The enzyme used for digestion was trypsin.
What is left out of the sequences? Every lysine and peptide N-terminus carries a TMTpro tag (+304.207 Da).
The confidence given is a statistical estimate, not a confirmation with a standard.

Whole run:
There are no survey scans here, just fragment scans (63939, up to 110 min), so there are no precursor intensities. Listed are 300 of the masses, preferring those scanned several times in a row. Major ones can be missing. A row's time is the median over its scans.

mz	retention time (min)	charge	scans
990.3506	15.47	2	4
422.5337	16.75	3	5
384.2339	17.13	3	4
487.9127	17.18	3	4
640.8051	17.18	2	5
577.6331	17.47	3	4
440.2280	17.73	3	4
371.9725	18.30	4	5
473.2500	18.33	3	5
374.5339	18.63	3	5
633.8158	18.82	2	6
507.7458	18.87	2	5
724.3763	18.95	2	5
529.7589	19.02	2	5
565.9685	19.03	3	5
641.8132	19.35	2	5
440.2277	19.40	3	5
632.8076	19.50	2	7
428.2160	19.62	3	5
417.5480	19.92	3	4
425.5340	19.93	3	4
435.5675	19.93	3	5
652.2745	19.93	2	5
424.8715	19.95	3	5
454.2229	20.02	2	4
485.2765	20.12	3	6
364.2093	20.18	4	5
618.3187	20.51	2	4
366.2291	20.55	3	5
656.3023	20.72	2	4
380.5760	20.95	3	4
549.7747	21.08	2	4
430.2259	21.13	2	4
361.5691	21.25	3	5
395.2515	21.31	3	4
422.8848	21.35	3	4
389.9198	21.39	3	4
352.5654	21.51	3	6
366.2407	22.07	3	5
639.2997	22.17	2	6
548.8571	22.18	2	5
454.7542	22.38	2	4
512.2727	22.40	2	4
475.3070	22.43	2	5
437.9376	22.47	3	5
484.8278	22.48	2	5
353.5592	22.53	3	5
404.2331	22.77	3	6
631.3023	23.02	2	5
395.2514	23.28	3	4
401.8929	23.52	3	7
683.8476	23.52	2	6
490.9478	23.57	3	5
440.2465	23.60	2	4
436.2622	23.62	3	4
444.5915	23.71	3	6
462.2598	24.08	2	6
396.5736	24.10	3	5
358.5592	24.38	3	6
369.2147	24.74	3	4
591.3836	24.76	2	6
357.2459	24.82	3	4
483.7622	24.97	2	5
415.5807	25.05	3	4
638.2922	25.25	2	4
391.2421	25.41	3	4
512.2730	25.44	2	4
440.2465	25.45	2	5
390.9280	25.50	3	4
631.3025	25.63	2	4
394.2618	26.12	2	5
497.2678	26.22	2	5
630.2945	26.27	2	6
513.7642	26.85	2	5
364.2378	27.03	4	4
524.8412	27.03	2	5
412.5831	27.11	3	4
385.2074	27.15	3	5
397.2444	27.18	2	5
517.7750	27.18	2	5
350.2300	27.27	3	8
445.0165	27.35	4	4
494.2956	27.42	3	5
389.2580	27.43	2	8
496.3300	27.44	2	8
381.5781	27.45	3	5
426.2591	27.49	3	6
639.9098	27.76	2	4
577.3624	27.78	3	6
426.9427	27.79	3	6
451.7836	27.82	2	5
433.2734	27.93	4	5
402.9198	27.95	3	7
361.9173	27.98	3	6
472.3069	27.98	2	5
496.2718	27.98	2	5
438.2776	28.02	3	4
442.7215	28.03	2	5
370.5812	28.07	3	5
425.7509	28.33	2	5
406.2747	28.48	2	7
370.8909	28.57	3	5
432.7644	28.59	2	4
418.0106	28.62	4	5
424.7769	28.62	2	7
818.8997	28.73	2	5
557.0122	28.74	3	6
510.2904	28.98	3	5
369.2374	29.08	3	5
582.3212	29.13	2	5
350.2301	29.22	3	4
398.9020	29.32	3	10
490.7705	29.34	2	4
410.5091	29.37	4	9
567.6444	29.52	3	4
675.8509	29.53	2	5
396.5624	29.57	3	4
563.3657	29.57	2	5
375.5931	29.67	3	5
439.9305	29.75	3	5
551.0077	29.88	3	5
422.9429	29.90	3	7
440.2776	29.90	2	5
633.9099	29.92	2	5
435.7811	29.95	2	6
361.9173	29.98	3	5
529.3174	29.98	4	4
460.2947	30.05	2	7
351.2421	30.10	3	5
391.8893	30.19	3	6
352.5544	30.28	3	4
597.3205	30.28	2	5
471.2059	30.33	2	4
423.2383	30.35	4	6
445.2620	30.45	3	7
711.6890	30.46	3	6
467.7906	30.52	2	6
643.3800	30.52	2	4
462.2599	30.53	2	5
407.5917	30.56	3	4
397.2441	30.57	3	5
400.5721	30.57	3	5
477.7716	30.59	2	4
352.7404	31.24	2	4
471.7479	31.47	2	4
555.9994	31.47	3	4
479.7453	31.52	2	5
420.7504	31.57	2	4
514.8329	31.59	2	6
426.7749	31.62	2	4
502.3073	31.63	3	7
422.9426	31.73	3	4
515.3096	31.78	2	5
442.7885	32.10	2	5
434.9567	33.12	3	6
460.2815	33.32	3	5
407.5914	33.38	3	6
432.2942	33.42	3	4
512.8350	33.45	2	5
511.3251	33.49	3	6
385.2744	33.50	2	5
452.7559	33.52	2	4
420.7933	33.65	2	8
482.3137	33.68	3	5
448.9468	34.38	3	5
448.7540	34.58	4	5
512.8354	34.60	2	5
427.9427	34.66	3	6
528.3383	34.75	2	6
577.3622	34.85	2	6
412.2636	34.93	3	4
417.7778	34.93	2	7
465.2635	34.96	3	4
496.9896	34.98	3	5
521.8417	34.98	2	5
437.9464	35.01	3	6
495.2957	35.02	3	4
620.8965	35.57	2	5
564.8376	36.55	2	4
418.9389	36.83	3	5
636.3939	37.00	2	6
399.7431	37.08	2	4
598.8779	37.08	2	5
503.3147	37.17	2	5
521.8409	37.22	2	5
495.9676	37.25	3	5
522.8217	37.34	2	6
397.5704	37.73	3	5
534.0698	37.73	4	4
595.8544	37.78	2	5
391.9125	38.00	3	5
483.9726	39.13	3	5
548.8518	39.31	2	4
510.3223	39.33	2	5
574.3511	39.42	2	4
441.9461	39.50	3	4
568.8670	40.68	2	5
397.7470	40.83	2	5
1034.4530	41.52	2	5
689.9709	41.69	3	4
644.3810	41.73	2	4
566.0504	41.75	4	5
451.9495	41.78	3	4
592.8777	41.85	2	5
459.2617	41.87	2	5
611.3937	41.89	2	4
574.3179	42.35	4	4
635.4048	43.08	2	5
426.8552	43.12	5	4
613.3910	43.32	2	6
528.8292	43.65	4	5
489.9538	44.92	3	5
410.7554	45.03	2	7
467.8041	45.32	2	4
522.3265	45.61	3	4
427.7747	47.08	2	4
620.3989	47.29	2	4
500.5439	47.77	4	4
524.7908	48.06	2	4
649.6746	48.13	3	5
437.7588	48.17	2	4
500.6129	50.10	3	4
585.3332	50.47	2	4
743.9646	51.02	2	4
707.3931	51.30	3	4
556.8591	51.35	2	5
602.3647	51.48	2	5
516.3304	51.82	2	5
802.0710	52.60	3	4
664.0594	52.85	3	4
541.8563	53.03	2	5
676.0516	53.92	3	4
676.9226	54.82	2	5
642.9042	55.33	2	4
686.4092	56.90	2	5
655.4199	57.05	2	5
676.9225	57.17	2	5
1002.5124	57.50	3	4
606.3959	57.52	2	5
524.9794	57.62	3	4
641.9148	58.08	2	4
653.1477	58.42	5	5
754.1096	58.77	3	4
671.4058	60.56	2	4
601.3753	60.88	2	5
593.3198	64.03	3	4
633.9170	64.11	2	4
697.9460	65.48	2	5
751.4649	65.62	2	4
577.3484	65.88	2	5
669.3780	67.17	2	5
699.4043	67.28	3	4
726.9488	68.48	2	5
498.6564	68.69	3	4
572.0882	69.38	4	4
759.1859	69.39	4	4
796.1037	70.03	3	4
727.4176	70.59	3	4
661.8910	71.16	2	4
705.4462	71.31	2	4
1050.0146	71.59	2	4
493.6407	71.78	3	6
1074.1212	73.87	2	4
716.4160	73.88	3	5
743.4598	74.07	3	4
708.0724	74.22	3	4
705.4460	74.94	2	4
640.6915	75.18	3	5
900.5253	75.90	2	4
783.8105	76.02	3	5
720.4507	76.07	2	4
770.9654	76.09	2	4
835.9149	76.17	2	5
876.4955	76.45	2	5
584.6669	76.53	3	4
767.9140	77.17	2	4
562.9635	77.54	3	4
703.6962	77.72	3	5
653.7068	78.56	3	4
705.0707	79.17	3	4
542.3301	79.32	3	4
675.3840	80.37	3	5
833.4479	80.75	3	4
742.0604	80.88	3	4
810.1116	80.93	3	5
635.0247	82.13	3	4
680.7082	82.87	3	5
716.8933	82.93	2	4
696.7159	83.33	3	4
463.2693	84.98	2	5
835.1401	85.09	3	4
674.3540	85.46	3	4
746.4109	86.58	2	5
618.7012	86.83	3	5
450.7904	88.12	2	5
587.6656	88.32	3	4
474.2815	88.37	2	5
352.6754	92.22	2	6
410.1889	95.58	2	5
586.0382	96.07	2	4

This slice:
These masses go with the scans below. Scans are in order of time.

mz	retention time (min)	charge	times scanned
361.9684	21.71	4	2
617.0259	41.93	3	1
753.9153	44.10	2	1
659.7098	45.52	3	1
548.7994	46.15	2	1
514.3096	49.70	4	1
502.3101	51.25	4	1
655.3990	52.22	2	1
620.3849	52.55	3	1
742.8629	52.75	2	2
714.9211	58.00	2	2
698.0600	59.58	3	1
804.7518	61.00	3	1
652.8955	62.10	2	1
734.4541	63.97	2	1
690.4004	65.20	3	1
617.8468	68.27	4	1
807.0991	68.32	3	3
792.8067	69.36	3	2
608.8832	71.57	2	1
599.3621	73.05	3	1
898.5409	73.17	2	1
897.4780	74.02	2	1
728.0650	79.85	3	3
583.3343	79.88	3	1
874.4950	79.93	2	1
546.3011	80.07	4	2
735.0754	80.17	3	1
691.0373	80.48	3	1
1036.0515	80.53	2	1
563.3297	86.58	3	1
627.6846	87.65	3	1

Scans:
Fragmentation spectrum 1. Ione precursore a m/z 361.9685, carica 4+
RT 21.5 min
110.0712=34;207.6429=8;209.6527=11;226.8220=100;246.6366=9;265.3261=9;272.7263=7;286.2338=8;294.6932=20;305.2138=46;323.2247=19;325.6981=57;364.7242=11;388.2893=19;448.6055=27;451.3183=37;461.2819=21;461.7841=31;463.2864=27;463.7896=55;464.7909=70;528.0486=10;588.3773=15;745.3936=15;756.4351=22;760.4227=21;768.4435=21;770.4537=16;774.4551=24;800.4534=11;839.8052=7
Peak labels: imm. H at 110.0712, y(2) 2+ at 294.6932, whole tag at 305.2138, y(1) at 451.3183, b(2) at 463.2864, y(2) at 588.3773
Possible identities:
  TGGSIHHK: about even

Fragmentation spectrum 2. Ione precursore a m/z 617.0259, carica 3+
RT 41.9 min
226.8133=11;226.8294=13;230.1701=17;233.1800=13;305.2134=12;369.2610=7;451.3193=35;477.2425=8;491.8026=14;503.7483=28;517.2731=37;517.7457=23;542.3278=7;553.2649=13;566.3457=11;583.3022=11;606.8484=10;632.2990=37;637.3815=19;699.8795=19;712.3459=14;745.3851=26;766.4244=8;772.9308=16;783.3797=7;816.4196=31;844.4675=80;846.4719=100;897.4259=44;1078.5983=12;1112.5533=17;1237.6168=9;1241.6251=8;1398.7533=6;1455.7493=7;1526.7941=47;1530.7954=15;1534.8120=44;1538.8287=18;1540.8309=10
Peak labels: whole tag at 305.2134, b(1) 2+ at 369.2610, y(1) at 451.3193, b(4) 2+ at 491.8026, b(5) 2+ at 542.3278, y(2) at 566.3457, b(6) 2+ at 606.8484, y(3) at 637.3815, b(8) 2+ at 699.8795, y(4) at 766.4244, y(8) at 1112.5533, b(8) at 1398.7533
Possible identities:
  KGGMTEADK: almost certain

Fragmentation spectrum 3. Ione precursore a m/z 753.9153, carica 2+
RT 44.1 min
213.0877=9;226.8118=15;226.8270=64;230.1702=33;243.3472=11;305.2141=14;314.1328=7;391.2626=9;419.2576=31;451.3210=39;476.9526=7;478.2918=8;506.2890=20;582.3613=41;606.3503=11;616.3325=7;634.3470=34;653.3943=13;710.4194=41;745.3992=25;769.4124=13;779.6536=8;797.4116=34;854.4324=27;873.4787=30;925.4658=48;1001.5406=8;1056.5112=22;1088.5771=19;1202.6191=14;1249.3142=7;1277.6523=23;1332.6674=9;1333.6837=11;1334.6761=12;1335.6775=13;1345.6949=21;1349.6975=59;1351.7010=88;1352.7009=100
Peak labels: whole tag at 305.2141, a(1) at 391.2626, b(1) at 419.2576, y(1) at 451.3210, a(2) at 478.2918, b(2) at 506.2890, y(2) at 582.3613, a(3) at 606.3503, b(3)-H2O at 616.3325, b(3) at 634.3470, y(3) at 653.3943, y(4) at 710.4194, parent-NH3 2+ at 745.3992, a(4) at 769.4124, b(4) at 797.4116, b(5) at 854.4324, y(5) at 873.4787, b(6) at 925.4658, y(6) at 1001.5406, b(7) at 1056.5112, y(7) at 1088.5771
Possible identities:
  NSQYGAMK: almost certain

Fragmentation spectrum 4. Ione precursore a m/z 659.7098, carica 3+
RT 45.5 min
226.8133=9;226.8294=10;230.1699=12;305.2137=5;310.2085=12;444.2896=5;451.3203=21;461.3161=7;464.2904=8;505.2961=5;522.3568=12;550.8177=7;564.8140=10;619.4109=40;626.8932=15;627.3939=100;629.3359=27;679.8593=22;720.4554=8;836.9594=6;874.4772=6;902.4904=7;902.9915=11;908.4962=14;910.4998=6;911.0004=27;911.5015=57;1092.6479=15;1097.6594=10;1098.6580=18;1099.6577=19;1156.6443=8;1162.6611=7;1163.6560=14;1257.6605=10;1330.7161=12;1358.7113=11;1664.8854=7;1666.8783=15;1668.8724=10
Peak labels: whole tag at 305.2137, y(3) 2+ at 310.2085, y(1) at 451.3203, b(1) at 461.3161, y(2) at 522.3568, b(7) 2+ at 564.8140, y(3) at 619.4109, b(8) 2+ at 629.3359, b(9) 2+ at 679.8593, y(4) at 720.4554, b(8) at 1257.6605, a(9) at 1330.7161, b(9) at 1358.7113
Possible identities:
  RPWQGAQETPAK: almost certain

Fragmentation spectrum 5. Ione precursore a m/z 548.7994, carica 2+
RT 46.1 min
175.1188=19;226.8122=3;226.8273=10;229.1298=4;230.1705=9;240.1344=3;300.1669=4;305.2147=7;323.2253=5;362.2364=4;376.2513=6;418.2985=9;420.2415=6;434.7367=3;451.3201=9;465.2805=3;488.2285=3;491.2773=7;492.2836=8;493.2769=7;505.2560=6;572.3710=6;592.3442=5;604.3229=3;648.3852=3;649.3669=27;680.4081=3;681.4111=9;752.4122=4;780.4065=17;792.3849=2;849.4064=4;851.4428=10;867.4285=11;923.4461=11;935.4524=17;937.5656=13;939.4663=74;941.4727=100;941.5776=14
Peak labels: y(1) at 175.1188, y(2)-NH3 at 229.1298, y(3)-NH3 at 300.1669, whole tag at 305.2147, b(1) at 362.2364, a(2) at 465.2805, y(5)-NH3 at 488.2285, b(2) at 493.2769, y(5) at 505.2560, b(3) at 592.3442, y(6) at 604.3229, b(4) at 649.3669, a(5) at 752.4122, b(5) at 780.4065, b(6) at 851.4428
Possible identities:
  GMVGMAAR: almost certain

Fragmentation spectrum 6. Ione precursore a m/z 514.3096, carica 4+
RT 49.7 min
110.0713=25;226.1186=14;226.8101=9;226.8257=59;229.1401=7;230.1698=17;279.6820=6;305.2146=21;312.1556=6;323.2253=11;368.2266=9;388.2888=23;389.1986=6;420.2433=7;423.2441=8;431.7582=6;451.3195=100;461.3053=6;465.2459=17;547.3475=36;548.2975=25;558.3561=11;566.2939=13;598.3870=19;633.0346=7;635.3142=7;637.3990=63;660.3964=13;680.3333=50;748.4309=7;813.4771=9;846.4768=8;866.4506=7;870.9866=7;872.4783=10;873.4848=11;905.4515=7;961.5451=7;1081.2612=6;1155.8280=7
Peak labels: imm. H at 110.0713, whole tag at 305.2146, y(3) 2+ at 368.2266, b(1) at 420.2433, y(1) at 451.3195, b(4) 2+ at 547.3475, b(2) at 548.2975, y(2) at 598.3870, b(6) 2+ at 660.3964, y(4)-H2O at 846.4768, y(5) at 961.5451
Possible identities:
  DQIKPEHFK: almost certain

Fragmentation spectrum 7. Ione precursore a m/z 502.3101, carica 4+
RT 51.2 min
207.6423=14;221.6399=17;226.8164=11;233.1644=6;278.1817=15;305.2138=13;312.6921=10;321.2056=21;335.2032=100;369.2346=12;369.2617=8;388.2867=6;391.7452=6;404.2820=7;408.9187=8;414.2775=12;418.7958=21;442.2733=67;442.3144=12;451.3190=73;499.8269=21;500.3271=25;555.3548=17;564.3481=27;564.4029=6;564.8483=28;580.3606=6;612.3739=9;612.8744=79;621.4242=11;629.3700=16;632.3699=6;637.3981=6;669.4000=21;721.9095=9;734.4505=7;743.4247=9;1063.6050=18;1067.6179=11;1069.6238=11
Peak labels: b(1) 2+ at 221.6399, b(2) 2+ at 278.1817, whole tag at 305.2138, b(3) 2+ at 335.2032, b(4) 2+ at 391.7452, y(5) 3+ at 408.9187, a(1) at 414.2775, b(1) at 442.2733, y(2) 2+ at 442.3144, y(1) at 451.3190, y(3) 2+ at 499.8269, y(3) 2+ 13C at 500.3271, b(2) at 555.3548, y(4) 2+ at 564.3481, y(4) 2+ 13C at 564.8483, y(5) 2+ at 612.8744, b(3) at 669.4000
Possible identities:
  HLNLPEDKK: almost certain

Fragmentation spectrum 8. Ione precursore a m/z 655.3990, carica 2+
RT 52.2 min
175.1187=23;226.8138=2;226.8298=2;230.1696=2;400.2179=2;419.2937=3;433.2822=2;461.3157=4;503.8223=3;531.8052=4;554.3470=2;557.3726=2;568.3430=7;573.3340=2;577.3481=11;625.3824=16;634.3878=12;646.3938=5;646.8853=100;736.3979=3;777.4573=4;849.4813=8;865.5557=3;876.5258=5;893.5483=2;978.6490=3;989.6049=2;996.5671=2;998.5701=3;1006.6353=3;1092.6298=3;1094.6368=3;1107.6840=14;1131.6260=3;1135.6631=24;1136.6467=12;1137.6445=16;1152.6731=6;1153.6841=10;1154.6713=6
Peak labels: y(1) at 175.1187, y(3)-NH3 at 400.2179, b(1) at 461.3157, b(6) 2+ at 503.8223, b(2)-NH3 at 557.3726, b(7) 2+ at 568.3430, y(5) at 573.3340, parent-H2O 2+ at 646.3938, parent-NH3 2+ at 646.8853, y(6) at 736.3979, b(4)-NH3 at 777.4573, y(7) at 849.4813, a(5) at 865.5557, b(5)-NH3 at 876.5258, b(5) at 893.5483, b(6)-NH3 at 989.6049, b(6) at 1006.6353
Possible identities:
  RIYGVLER: almost certain

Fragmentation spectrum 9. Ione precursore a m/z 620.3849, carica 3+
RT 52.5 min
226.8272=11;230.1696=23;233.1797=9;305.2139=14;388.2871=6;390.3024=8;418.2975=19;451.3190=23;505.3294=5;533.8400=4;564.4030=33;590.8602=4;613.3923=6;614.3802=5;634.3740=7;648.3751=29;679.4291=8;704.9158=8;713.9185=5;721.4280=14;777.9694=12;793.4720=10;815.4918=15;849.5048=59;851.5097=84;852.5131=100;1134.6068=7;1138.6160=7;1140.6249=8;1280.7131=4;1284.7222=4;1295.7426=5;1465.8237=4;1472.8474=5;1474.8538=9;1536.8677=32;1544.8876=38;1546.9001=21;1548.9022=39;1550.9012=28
Peak labels: whole tag at 305.2139, a(1) at 390.3024, b(1) at 418.2975, y(1) at 451.3190, b(2) at 505.3294, b(4) 2+ at 533.8400, y(2) at 564.4030, b(5) 2+ at 590.8602, y(5) 2+ at 613.3923, parent-H2O 3+ at 614.3802, b(3) at 634.3740, b(6) 2+ at 648.3751, y(3) at 679.4291, b(7) 2+ at 704.9158, y(7) 2+ at 721.4280, y(4) at 793.4720, b(6) at 1295.7426
Possible identities:
  LSEKNDLK: almost certain

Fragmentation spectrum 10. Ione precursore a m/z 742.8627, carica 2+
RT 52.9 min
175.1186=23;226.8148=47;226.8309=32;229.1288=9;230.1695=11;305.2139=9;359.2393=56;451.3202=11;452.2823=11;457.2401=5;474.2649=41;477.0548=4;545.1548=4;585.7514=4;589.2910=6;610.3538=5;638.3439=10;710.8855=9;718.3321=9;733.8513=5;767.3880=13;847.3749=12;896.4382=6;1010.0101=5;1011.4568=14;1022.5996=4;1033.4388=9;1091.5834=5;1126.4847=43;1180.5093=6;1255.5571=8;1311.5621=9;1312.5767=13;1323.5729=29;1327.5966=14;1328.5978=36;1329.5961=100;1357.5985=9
Peak labels: y(1) at 175.1186, y(2)-NH3 at 229.1288, whole tag at 305.2139, y(3) at 359.2393, b(1) at 452.2823, y(4)-NH3 at 457.2401, y(4) at 474.2649, y(5) at 589.2910, a(3) at 610.3538, b(3) at 638.3439, y(6) at 718.3321, parent-H2O 2+ at 733.8513, b(4) at 767.3880, y(7) at 847.3749, b(5) at 896.4382, b(6) at 1011.4568, y(9) at 1033.4388, b(7) at 1126.4847
Possible identities:
  FGEEEDDIAR: almost certain

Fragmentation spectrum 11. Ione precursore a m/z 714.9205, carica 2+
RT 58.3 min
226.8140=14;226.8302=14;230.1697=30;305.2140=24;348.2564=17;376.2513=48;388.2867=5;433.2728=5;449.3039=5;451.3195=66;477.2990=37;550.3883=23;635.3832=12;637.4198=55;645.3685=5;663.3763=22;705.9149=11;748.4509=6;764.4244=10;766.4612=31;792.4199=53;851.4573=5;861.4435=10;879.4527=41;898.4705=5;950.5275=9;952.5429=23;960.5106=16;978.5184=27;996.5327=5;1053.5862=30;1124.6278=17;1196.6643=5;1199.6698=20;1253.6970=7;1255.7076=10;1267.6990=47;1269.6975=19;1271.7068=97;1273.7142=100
Peak labels: whole tag at 305.2140, a(1) at 348.2564, b(1) at 376.2513, a(2) at 449.3039, y(1) at 451.3195, b(2) at 477.2990, y(2) at 550.3883, a(3) at 635.3832, y(3) at 637.4198, b(3)-H2O at 645.3685, b(3) at 663.3763, parent-H2O 2+ at 705.9149, y(4)-H2O at 748.4509, a(4) at 764.4244, y(4) at 766.4612, b(4) at 792.4199, a(5) at 851.4573, b(5)-H2O at 861.4435, b(5) at 879.4527, a(6) at 950.5275, y(5) at 952.5429, b(6)-H2O at 960.5106, b(6) at 978.5184, y(6) at 1053.5862
Possible identities:
  ATWESVK: almost certain

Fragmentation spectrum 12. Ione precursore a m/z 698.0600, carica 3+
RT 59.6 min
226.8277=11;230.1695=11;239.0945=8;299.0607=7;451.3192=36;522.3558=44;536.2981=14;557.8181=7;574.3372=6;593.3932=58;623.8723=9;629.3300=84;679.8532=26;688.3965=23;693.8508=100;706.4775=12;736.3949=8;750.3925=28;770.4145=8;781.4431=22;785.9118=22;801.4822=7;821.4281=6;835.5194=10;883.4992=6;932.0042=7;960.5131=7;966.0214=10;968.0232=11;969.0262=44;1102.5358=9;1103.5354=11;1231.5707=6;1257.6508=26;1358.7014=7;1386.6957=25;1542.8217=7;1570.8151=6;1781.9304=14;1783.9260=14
Peak labels: y(1) at 451.3192, y(2) at 522.3558, b(6) 2+ at 536.2981, y(3) at 593.3932, b(8) 2+ at 629.3300, b(9) 2+ at 693.8508, y(4) at 706.4775, b(10) 2+ at 750.3925, b(3)-NH3 at 770.4145, b(11) 2+ at 785.9118, b(12) 2+ at 821.4281, y(5) at 835.5194, b(4)-NH3 at 883.4992, b(8) at 1257.6508, a(9) at 1358.7014, b(9) at 1386.6957, a(11) at 1542.8217, b(11) at 1570.8151
Possible identities:
  RYYLGNADEIAAK: almost certain

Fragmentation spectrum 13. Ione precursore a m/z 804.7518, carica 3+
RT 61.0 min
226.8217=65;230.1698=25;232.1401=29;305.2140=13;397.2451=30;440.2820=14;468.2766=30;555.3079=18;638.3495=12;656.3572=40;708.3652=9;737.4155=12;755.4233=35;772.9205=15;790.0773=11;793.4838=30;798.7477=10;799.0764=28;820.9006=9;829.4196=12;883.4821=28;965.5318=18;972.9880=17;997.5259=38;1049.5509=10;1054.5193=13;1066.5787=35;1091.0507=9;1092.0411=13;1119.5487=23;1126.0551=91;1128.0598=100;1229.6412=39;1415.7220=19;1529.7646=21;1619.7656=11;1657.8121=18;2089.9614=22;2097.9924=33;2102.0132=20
Peak labels: y(2) at 232.1401, whole tag at 305.2140, y(4) 2+ at 397.2451, a(1) at 440.2820, b(1) at 468.2766, b(2) at 555.3079, b(3)-H2O at 638.3495, b(3) at 656.3572, y(9) 2+ at 708.3652, b(4)-H2O at 737.4155, b(4) at 755.4233, y(4) at 793.4838, parent-H2O 3+ at 798.7477, parent-NH3 3+ at 799.0764, y(11)-NH3 2+ at 820.9006, y(11) 2+ at 829.4196, b(5) at 883.4821, y(6) at 965.5318, y(14) 2+ at 972.9880, b(6) at 997.5259, y(7)-NH3 at 1049.5509, y(7) at 1066.5787, b(13) 2+ at 1091.0507, y(8) at 1229.6412, y(9) at 1415.7220, y(10) at 1529.7646, b(11) at 1619.7656, y(11) at 1657.8121
Possible identities:
  YSTVQNWYTGDKEGR: almost certain

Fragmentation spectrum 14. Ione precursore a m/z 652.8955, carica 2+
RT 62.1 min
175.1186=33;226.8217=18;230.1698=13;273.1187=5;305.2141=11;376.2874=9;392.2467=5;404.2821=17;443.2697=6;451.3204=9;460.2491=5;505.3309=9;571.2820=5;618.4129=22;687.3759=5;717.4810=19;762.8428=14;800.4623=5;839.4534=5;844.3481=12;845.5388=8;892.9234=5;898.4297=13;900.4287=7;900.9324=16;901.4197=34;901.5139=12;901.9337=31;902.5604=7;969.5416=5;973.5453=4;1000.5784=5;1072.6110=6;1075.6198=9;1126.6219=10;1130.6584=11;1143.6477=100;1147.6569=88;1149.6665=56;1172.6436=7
Peak labels: y(1) at 175.1186, y(2)-NH3 at 273.1187, whole tag at 305.2141, a(1) at 376.2874, b(1) at 404.2821, y(4) at 460.2491, b(2) at 505.3309, y(5)-NH3 at 571.2820, b(3) at 618.4129, y(6) at 687.3759, b(4) at 717.4810, y(7) at 800.4623, b(5) at 845.5388, y(8) at 901.5139, b(6) at 902.5604
Possible identities:
  VTLVQGIDR: almost certain

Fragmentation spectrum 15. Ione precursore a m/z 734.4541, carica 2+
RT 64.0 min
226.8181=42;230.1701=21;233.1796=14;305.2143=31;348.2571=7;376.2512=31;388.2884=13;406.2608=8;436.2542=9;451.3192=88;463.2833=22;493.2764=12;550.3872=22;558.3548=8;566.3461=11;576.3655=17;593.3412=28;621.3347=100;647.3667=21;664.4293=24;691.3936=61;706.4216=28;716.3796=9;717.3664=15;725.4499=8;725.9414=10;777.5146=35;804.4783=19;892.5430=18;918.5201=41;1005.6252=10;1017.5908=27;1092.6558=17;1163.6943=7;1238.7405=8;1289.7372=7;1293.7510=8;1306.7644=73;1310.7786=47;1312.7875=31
Peak labels: whole tag at 305.2143, a(1) at 348.2571, b(1) at 376.2512, y(1) at 451.3192, b(2) at 463.2833, y(2) at 550.3872, b(3)-H2O at 558.3548, b(3) at 576.3655, y(3) at 664.4293, b(4) at 691.3936, parent-H2O 2+ at 725.4499, parent-NH3 2+ at 725.9414, y(4) at 777.5146, b(5) at 804.4783, y(5) at 892.5430, b(6) at 918.5201, y(6) at 1005.6252, b(7) at 1017.5908, y(7) at 1092.6558
Possible identities:
  ASIDLNVK: almost certain

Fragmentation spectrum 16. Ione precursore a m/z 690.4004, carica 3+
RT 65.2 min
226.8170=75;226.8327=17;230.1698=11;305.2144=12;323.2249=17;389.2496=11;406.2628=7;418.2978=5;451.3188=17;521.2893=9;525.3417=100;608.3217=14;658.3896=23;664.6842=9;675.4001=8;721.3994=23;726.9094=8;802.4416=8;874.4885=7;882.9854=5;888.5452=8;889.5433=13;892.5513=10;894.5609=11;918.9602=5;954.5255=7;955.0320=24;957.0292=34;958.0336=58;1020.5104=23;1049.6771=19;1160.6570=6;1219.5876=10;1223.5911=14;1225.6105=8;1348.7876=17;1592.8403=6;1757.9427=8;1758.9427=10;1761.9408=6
Peak labels: whole tag at 305.2144, b(1) at 406.2628, y(1) at 451.3188, b(2) at 521.2893, y(6) 2+ at 525.3417, b(3) at 608.3217, b(4) at 721.3994, b(7) at 1020.5104, y(6) at 1049.6771, y(9) at 1348.7876
Possible identities:
  TDSIPSDPVVFRK: highly likely

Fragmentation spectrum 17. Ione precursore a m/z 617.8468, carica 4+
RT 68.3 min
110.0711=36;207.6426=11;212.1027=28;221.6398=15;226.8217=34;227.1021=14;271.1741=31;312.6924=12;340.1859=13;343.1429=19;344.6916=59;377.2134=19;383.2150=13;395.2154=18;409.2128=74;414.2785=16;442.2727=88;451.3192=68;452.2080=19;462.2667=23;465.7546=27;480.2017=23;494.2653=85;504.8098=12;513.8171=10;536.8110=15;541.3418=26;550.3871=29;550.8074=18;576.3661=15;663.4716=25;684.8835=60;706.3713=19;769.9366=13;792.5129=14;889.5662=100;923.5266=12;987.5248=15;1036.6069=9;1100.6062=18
Peak labels: imm. H at 110.0711, int(PN) at 212.1027, b(1) 2+ at 221.6398, int(PE) at 227.1021, b(2) 2+ at 271.1741, int(PEL) at 340.1859, int(PNM) at 343.1429, b(3) 2+ at 344.6916, b(4) 2+ at 409.2128, a(1) at 414.2785, b(1) at 442.2727, y(1) at 451.3192, b(5) 2+ at 465.7546, int(PNMH) at 480.2017, b(6) 2+ at 494.2653, y(6)-H2O 2+ at 504.8098, y(6) 2+ at 513.8171, b(2) at 541.3418, y(2) at 550.3871, b(7) 2+ at 550.8074, y(3) at 663.4716, y(9) 2+ at 684.8835, y(11) 2+ at 769.9366, y(4) at 792.5129, y(5) at 889.5662, b(6)-CH4SO at 923.5266, b(6) at 987.5248, b(7)-CH4SO at 1036.6069, b(7) at 1100.6062
Possible identities:
  HVM(+15.99)ELGIPNMHPELVK: almost certain

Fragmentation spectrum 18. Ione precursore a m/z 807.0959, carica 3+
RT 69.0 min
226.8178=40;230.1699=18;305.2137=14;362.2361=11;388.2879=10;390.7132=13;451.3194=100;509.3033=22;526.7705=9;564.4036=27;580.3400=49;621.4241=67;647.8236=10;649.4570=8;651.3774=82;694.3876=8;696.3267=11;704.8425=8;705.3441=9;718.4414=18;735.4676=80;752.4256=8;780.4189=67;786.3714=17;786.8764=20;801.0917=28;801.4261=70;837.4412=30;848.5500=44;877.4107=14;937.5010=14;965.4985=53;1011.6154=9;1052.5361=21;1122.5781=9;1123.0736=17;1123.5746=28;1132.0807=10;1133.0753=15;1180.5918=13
Peak labels: whole tag at 305.2137, b(1) at 362.2361, y(1) at 451.3194, b(2) at 509.3033, y(2) at 564.4036, b(3) at 580.3400, y(3) at 621.4241, b(4) at 651.3774, y(4)-NH3 at 718.4414, y(4) at 735.4676, a(5) at 752.4256, b(5) at 780.4189, parent-H2O 3+ at 801.0917, parent-NH3 3+ at 801.4261, b(6) at 837.4412, y(5) at 848.5500, a(7) at 937.5010, b(7) at 965.4985, y(6) at 1011.6154, b(8) at 1052.5361, b(9) at 1180.5918
Possible identities:
  GFAAEGQSQNNYLNGLK: almost certain

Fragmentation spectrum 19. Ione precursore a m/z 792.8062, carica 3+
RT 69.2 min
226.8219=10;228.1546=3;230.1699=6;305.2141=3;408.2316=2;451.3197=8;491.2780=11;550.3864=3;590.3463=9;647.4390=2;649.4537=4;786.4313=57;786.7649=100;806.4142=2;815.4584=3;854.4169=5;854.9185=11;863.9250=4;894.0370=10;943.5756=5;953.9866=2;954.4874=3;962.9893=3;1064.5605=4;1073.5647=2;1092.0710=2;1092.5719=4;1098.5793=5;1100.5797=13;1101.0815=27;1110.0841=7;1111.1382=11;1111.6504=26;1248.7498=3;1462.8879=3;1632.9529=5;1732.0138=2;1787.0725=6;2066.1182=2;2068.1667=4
Peak labels: whole tag at 305.2141, b(2) at 491.2780, b(3) at 590.3463, b(6) at 815.4584, y(14) 2+ at 894.0370, y(15) 2+ at 943.5756, y(8) at 1248.7498, y(10) at 1462.8879, y(14) at 1787.0725
Possible identities:
  ADVPAGVTLAEKQTLVR: more likely than not

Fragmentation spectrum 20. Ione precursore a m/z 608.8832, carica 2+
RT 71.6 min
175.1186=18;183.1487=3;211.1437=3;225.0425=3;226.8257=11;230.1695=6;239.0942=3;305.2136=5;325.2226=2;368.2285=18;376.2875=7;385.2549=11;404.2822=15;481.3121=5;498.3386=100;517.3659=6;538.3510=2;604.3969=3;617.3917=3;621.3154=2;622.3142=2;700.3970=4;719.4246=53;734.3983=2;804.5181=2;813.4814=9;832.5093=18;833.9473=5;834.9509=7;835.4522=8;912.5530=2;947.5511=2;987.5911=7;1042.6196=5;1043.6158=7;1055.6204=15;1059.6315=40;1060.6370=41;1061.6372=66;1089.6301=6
Peak labels: y(1) at 175.1186, int(LP-CO) at 183.1487, int(LP) at 211.1437, whole tag at 305.2136, y(3)-NH3 at 368.2285, a(1) at 376.2875, y(3) at 385.2549, b(1) at 404.2822, y(4)-NH3 at 481.3121, y(4) at 498.3386, b(2) at 517.3659, b(3) at 604.3969, y(6) at 700.3970, b(4) at 719.4246, a(5) at 804.5181, y(7) at 813.4814, b(5) at 832.5093
Possible identities:
  VISDLPLR: almost certain

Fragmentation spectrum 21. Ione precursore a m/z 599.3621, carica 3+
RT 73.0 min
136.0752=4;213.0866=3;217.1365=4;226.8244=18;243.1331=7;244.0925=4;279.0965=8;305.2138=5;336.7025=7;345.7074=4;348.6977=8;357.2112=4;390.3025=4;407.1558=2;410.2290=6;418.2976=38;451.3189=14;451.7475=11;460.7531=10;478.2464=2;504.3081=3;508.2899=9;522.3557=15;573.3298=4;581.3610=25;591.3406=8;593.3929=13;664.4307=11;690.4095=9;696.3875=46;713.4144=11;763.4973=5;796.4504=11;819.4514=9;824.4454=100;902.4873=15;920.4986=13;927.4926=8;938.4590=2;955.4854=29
Peak labels: whole tag at 305.2138, y(1) at 451.3189, b(2) at 504.3081, y(2) at 522.3557, b(3)-H2O at 573.3298, b(3) at 591.3406, y(3) at 593.3929, y(4) at 664.4307, b(4) at 690.4095, y(5) at 763.4973, b(5) at 819.4514, b(6)-H2O at 902.4873, b(6) at 920.4986
Possible identities:
  AQSVETIVAAAK: almost certain

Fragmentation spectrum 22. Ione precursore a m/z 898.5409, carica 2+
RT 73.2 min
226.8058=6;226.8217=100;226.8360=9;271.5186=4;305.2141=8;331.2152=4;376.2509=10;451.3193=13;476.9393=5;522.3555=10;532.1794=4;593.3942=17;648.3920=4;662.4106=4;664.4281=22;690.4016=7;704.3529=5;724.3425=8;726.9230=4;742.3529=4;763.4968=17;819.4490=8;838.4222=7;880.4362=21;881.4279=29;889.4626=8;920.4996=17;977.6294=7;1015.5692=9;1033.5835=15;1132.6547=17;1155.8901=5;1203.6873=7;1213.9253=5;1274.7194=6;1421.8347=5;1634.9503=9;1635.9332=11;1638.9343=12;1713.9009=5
Same neutral mass as scan 21, in a different charge state and at about the same time. The peaks in common include that scan's b(5), b(6), y(1), y(2), y(3), y(4) and y(5).
Peak labels: whole tag at 305.2141, b(1) at 376.2509, y(1) at 451.3193, y(2) at 522.3555, y(3) at 593.3942, y(4) at 664.4281, y(5) at 763.4968, b(5) at 819.4490, b(6) at 920.4996, y(7) at 977.6294, b(7)-H2O at 1015.5692, b(7) at 1033.5835, b(8) at 1132.6547, b(9) at 1203.6873, b(10) at 1274.7194
Possible identities:
  AQSVETIVAAAK: almost certain

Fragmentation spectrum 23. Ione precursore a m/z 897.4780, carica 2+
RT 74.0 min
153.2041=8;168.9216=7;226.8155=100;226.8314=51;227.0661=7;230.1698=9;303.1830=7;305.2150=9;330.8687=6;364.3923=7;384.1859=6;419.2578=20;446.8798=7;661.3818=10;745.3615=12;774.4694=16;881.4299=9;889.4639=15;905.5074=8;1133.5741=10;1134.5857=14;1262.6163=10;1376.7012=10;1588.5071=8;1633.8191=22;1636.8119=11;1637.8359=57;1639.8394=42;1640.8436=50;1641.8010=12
Peak labels: y(2) at 303.1830, whole tag at 305.2150, b(1) at 419.2578, b(3) at 661.3818, b(4) at 774.4694, y(8) at 889.4639, b(5) at 905.5074, y(10) at 1133.5741, y(10) 13C at 1134.5857, y(11) at 1262.6163
Possible identities:
  NIELMASPSIMQR: almost certain

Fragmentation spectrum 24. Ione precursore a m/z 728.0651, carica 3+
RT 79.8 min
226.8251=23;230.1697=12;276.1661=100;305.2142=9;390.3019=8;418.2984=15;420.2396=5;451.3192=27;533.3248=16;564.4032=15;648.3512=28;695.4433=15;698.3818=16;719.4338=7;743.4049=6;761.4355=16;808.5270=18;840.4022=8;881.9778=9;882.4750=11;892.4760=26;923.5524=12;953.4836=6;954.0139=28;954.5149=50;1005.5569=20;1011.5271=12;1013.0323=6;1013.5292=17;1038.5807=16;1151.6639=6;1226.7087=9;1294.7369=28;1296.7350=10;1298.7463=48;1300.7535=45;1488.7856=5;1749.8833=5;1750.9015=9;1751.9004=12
Peak labels: y(2) at 276.1661, whole tag at 305.2142, b(1) at 420.2396, y(6) at 698.3818, b(5) at 840.4022, y(15) 2+ at 881.9778, y(15) 2+ 13C at 882.4750, b(6) at 953.4836, b(14) 2+ at 954.0139, b(14) 2+ 13C at 954.5149
Possible identities:
  DFGESLLVYRPPIDTR: highly likely

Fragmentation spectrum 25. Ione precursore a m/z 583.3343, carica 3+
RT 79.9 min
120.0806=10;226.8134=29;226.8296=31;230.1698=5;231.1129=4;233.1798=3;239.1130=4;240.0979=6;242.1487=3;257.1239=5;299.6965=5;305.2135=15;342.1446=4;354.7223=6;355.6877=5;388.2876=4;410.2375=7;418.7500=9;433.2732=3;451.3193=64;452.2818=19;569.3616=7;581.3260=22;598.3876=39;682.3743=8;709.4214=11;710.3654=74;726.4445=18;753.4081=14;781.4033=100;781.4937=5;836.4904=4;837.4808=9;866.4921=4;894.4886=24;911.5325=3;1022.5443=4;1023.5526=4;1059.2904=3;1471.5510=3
Peak labels: imm. F at 120.0806, int(IQ) at 242.1487, int(QQ) at 257.1239, y(2) 2+ at 299.6965, whole tag at 305.2135, y(1) at 451.3193, b(1) at 452.2818, b(2) at 581.3260, y(2) at 598.3876, a(3) at 682.3743, y(3)-NH3 at 709.4214, b(3) at 710.3654, y(3) at 726.4445, a(4) at 753.4081, b(4) at 781.4033, y(4)-H2O at 836.4904, y(4)-NH3 at 837.4808, a(5) at 866.4921, b(5) at 894.4886, b(6) at 1022.5443, b(6) 13C at 1023.5526
Possible identities:
  FEEAIQQFK: almost certain

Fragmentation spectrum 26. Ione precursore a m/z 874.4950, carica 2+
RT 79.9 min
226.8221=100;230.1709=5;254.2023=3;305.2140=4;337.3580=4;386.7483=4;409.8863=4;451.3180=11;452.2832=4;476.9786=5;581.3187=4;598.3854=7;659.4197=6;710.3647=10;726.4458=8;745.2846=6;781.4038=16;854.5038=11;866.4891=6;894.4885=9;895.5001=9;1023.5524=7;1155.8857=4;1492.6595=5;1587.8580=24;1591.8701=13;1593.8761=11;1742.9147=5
Same neutral mass as scan 25, in a different charge state and at about the same time. Recurring here: scan 25's b(1), b(2), b(3), b(4), b(5), y(1), y(2) and y(3).
Peak labels: whole tag at 305.2140, y(1) at 451.3180, b(1) at 452.2832, b(2) at 581.3187, y(2) at 598.3854, b(3) at 710.3647, y(3) at 726.4458, b(4) at 781.4038, y(4) at 854.5038, a(5) at 866.4891, b(5) at 894.4885
Possible identities:
  FEEAIQQFK: almost certain

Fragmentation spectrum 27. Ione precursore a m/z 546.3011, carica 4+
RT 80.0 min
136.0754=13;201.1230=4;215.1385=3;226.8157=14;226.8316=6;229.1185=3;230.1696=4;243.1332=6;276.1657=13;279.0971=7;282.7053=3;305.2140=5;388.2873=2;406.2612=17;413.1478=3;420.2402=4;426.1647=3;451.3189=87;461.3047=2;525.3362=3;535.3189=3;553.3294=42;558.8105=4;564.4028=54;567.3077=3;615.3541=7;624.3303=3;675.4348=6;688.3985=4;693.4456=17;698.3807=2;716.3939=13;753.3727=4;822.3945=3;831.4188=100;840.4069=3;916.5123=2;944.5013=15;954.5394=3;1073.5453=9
Same neutral mass as scan 24, at another charge and at about the same time. The peaks in common include scan 24's b(1), b(5), y(2) and y(6).
Peak labels: imm. Y at 136.0754, y(2) at 276.1657, whole tag at 305.2140, b(1) at 420.2402, y(9) 2+ at 558.8105, b(2) at 567.3077, y(10) 2+ at 615.3541, b(3) at 624.3303, y(6) at 698.3807, b(4) at 753.3727, b(5)-H2O at 822.3945, b(5) at 840.4069
Possible identities:
  DFGESLLVYRPPIDTR: highly likely
Probable second peptide in the scan: TFYDLELK (3+, m/z 546.32): y(1) at 451.3189, b(2) at 553.3294, y(2) at 564.4028, y(3) at 693.4456, b(3) at 716.3939, b(4) at 831.4188, b(5) at 944.5013, b(6) at 1073.5453

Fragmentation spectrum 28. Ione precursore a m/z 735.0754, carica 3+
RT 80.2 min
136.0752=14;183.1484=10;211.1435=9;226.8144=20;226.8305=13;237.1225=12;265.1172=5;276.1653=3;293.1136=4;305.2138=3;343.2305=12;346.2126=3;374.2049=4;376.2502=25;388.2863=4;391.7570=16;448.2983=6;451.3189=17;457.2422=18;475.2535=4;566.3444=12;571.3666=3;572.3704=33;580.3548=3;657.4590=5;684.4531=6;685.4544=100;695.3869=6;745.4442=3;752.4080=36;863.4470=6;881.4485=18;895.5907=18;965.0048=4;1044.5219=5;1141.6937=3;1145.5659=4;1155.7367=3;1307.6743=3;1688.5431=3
Peak labels: imm. Y at 136.0752, int(LP-CO) at 183.1484, int(LP) at 211.1435, int(YT-CO) at 237.1225, int(YT) at 265.1172, int(YE) at 293.1136, whole tag at 305.2138, int(PIY) at 374.2049, b(1) at 376.2502, y(1) at 451.3189, int(PIYT) at 475.2535, y(2) at 566.3444, b(3) at 572.3704, a(4) at 657.4590, b(4) at 685.4544, y(3) at 695.3869, y(4) at 752.4080, y(5)-H2O at 863.4470, y(5) at 881.4485, b(6) at 895.5907, y(6) at 1044.5219, b(8)-H2O at 1141.6937, y(7) at 1145.5659
Possible identities:
  APVLPIYTYEGEDK: almost certain

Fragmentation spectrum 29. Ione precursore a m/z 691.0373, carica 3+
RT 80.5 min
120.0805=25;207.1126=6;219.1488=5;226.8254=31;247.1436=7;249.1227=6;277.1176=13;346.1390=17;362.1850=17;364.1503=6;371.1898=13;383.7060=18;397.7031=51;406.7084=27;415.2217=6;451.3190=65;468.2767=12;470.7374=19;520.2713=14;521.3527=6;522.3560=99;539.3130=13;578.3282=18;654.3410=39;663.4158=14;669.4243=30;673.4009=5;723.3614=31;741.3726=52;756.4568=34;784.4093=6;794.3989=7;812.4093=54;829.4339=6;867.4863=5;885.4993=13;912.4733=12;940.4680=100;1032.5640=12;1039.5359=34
Peak labels: imm. F at 120.0805, int(VF-CO) at 219.1488, int(VF) at 247.1436, int(FE-CO) at 249.1227, int(FE) at 277.1176, int(FES-H2O) at 346.1390, int(FES) at 364.1503, y(1) at 451.3190, b(1) at 468.2767, y(2) at 522.3560, b(2) at 539.3130, b(3) at 654.3410, y(3) at 669.4243, b(4)-H2O at 723.3614, b(4) at 741.3726, y(4) at 756.4568, a(5) at 784.4093, b(5)-H2O at 794.3989, b(5) at 812.4093, y(5)-H2O at 867.4863, y(5) at 885.4993, a(6) at 912.4733, b(6) at 940.4680, y(6) at 1032.5640, b(7) at 1039.5359
Possible identities:
  YADSAQVFESFAK: almost certain

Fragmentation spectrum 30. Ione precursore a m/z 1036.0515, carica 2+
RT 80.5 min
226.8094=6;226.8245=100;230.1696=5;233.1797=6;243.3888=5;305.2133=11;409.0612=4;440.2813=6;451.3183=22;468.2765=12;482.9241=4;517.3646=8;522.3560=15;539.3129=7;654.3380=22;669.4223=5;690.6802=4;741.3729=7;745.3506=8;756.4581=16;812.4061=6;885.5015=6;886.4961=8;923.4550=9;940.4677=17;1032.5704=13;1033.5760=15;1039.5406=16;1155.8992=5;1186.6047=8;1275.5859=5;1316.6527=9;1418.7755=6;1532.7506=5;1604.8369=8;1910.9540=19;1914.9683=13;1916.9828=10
The same neutral mass as scan 29, at another charge and at about the same time. Recurring here: scan 29's b(6), b(7), y(1), y(2), y(3), y(4), y(5) and y(6).
Peak labels: whole tag at 305.2133, a(1) at 440.2813, y(1) at 451.3183, b(1) at 468.2765, y(2) at 522.3560, b(2) at 539.3129, b(3) at 654.3380, y(3) at 669.4223, b(4) at 741.3729, y(4) at 756.4581, b(5) at 812.4061, y(5) at 885.5015, b(6) at 940.4677, y(6) at 1032.5704, y(6) 13C at 1033.5760, b(7) at 1039.5406, b(8) at 1186.6047
Possible identities:
  YADSAQVFESFAK: almost certain

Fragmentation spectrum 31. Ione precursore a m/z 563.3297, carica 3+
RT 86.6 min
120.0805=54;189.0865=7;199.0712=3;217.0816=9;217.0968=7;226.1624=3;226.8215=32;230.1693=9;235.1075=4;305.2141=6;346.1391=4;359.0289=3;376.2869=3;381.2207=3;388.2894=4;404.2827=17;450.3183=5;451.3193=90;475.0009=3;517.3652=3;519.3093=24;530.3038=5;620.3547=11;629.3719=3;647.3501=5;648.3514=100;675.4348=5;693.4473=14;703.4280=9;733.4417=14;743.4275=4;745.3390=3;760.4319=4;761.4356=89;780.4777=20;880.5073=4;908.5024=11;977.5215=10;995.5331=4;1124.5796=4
Peak labels: imm. F at 120.0805, int(SE-CO) at 189.0865, int(SE-H2O) at 199.0712, int(SE) at 217.0816, int(FS-H2O) at 217.0968, y(1) 2+ at 226.1624, int(FS) at 235.1075, whole tag at 305.2141, a(1) at 376.2869, b(1) at 404.2827, y(1) at 451.3193, b(2) at 519.3093, a(3) at 620.3547, b(3) at 648.3514, y(3)-H2O at 675.4348, y(3) at 693.4473, a(4) at 733.4417, b(4)-H2O at 743.4275, b(4) at 761.4356, y(4) at 780.4777, a(5) at 880.5073, b(5) at 908.5024, b(6)-H2O at 977.5215, b(6) at 995.5331, b(7) at 1124.5796
Possible identities:
  VDELFSELK: almost certain

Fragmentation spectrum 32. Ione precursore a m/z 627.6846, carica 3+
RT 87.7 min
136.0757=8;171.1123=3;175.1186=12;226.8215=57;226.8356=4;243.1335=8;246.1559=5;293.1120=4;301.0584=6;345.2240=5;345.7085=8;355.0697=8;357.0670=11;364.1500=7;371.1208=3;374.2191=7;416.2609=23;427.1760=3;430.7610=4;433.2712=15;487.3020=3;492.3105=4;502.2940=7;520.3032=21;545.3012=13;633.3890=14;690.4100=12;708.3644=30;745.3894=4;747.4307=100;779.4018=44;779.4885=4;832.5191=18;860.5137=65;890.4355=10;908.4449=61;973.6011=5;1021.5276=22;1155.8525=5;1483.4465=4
Peak labels: imm. Y at 136.0757, int(LG) at 171.1123, y(1) at 175.1186, int(IE) at 243.1335, y(2) at 246.1559, int(YE) at 293.1120, y(3) at 345.2240, int(EAY) at 364.1500, y(4) at 416.2609, b(1) at 433.2712, a(2) at 492.3105, b(2)-H2O at 502.2940, b(2) at 520.3032, y(5) at 545.3012, b(3) at 633.3890, b(4) at 690.4100, y(6) at 708.3644, b(5) at 747.4307, y(7) at 779.4018, a(6) at 832.5191, b(6) at 860.5137, y(8)-H2O at 890.4355, y(8) at 908.4449, b(7) at 973.6011, y(9) at 1021.5276
Possible identities:
  QSLGGLIEAYEAVAR: almost certain

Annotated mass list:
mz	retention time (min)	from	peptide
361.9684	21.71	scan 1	TGGSIHHK (only a guess)
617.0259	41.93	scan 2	KGGMTEADK
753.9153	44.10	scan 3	NSQYGAMK
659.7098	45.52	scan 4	RPWQGAQETPAK
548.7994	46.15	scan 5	GMVGMAAR
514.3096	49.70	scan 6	DQIKPEHFK
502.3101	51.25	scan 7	HLNLPEDKK
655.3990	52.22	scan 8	RIYGVLER
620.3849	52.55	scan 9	LSEKNDLK
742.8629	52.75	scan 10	FGEEEDDIAR
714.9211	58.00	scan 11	ATWESVK
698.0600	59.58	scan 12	RYYLGNADEIAAK
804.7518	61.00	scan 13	YSTVQNWYTGDKEGR
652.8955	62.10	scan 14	VTLVQGIDR
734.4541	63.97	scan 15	ASIDLNVK
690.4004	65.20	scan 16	TDSIPSDPVVFRK
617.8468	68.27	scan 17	HVM(+15.99)ELGIPNMHPELVK
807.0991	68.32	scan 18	GFAAEGQSQNNYLNGLK
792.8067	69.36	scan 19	ADVPAGVTLAEKQTLVR (uncertain)
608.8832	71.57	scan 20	VISDLPLR
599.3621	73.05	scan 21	AQSVETIVAAAK
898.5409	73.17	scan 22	AQSVETIVAAAK
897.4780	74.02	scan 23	NIELMASPSIMQR
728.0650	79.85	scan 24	DFGESLLVYRPPIDTR
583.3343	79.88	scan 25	FEEAIQQFK
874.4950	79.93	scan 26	FEEAIQQFK
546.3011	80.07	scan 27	DFGESLLVYRPPIDTR
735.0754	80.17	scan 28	APVLPIYTYEGEDK
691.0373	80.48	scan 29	YADSAQVFESFAK
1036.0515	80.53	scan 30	YADSAQVFESFAK
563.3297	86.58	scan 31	VDELFSELK
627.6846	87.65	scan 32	QSLGGLIEAYEAVAR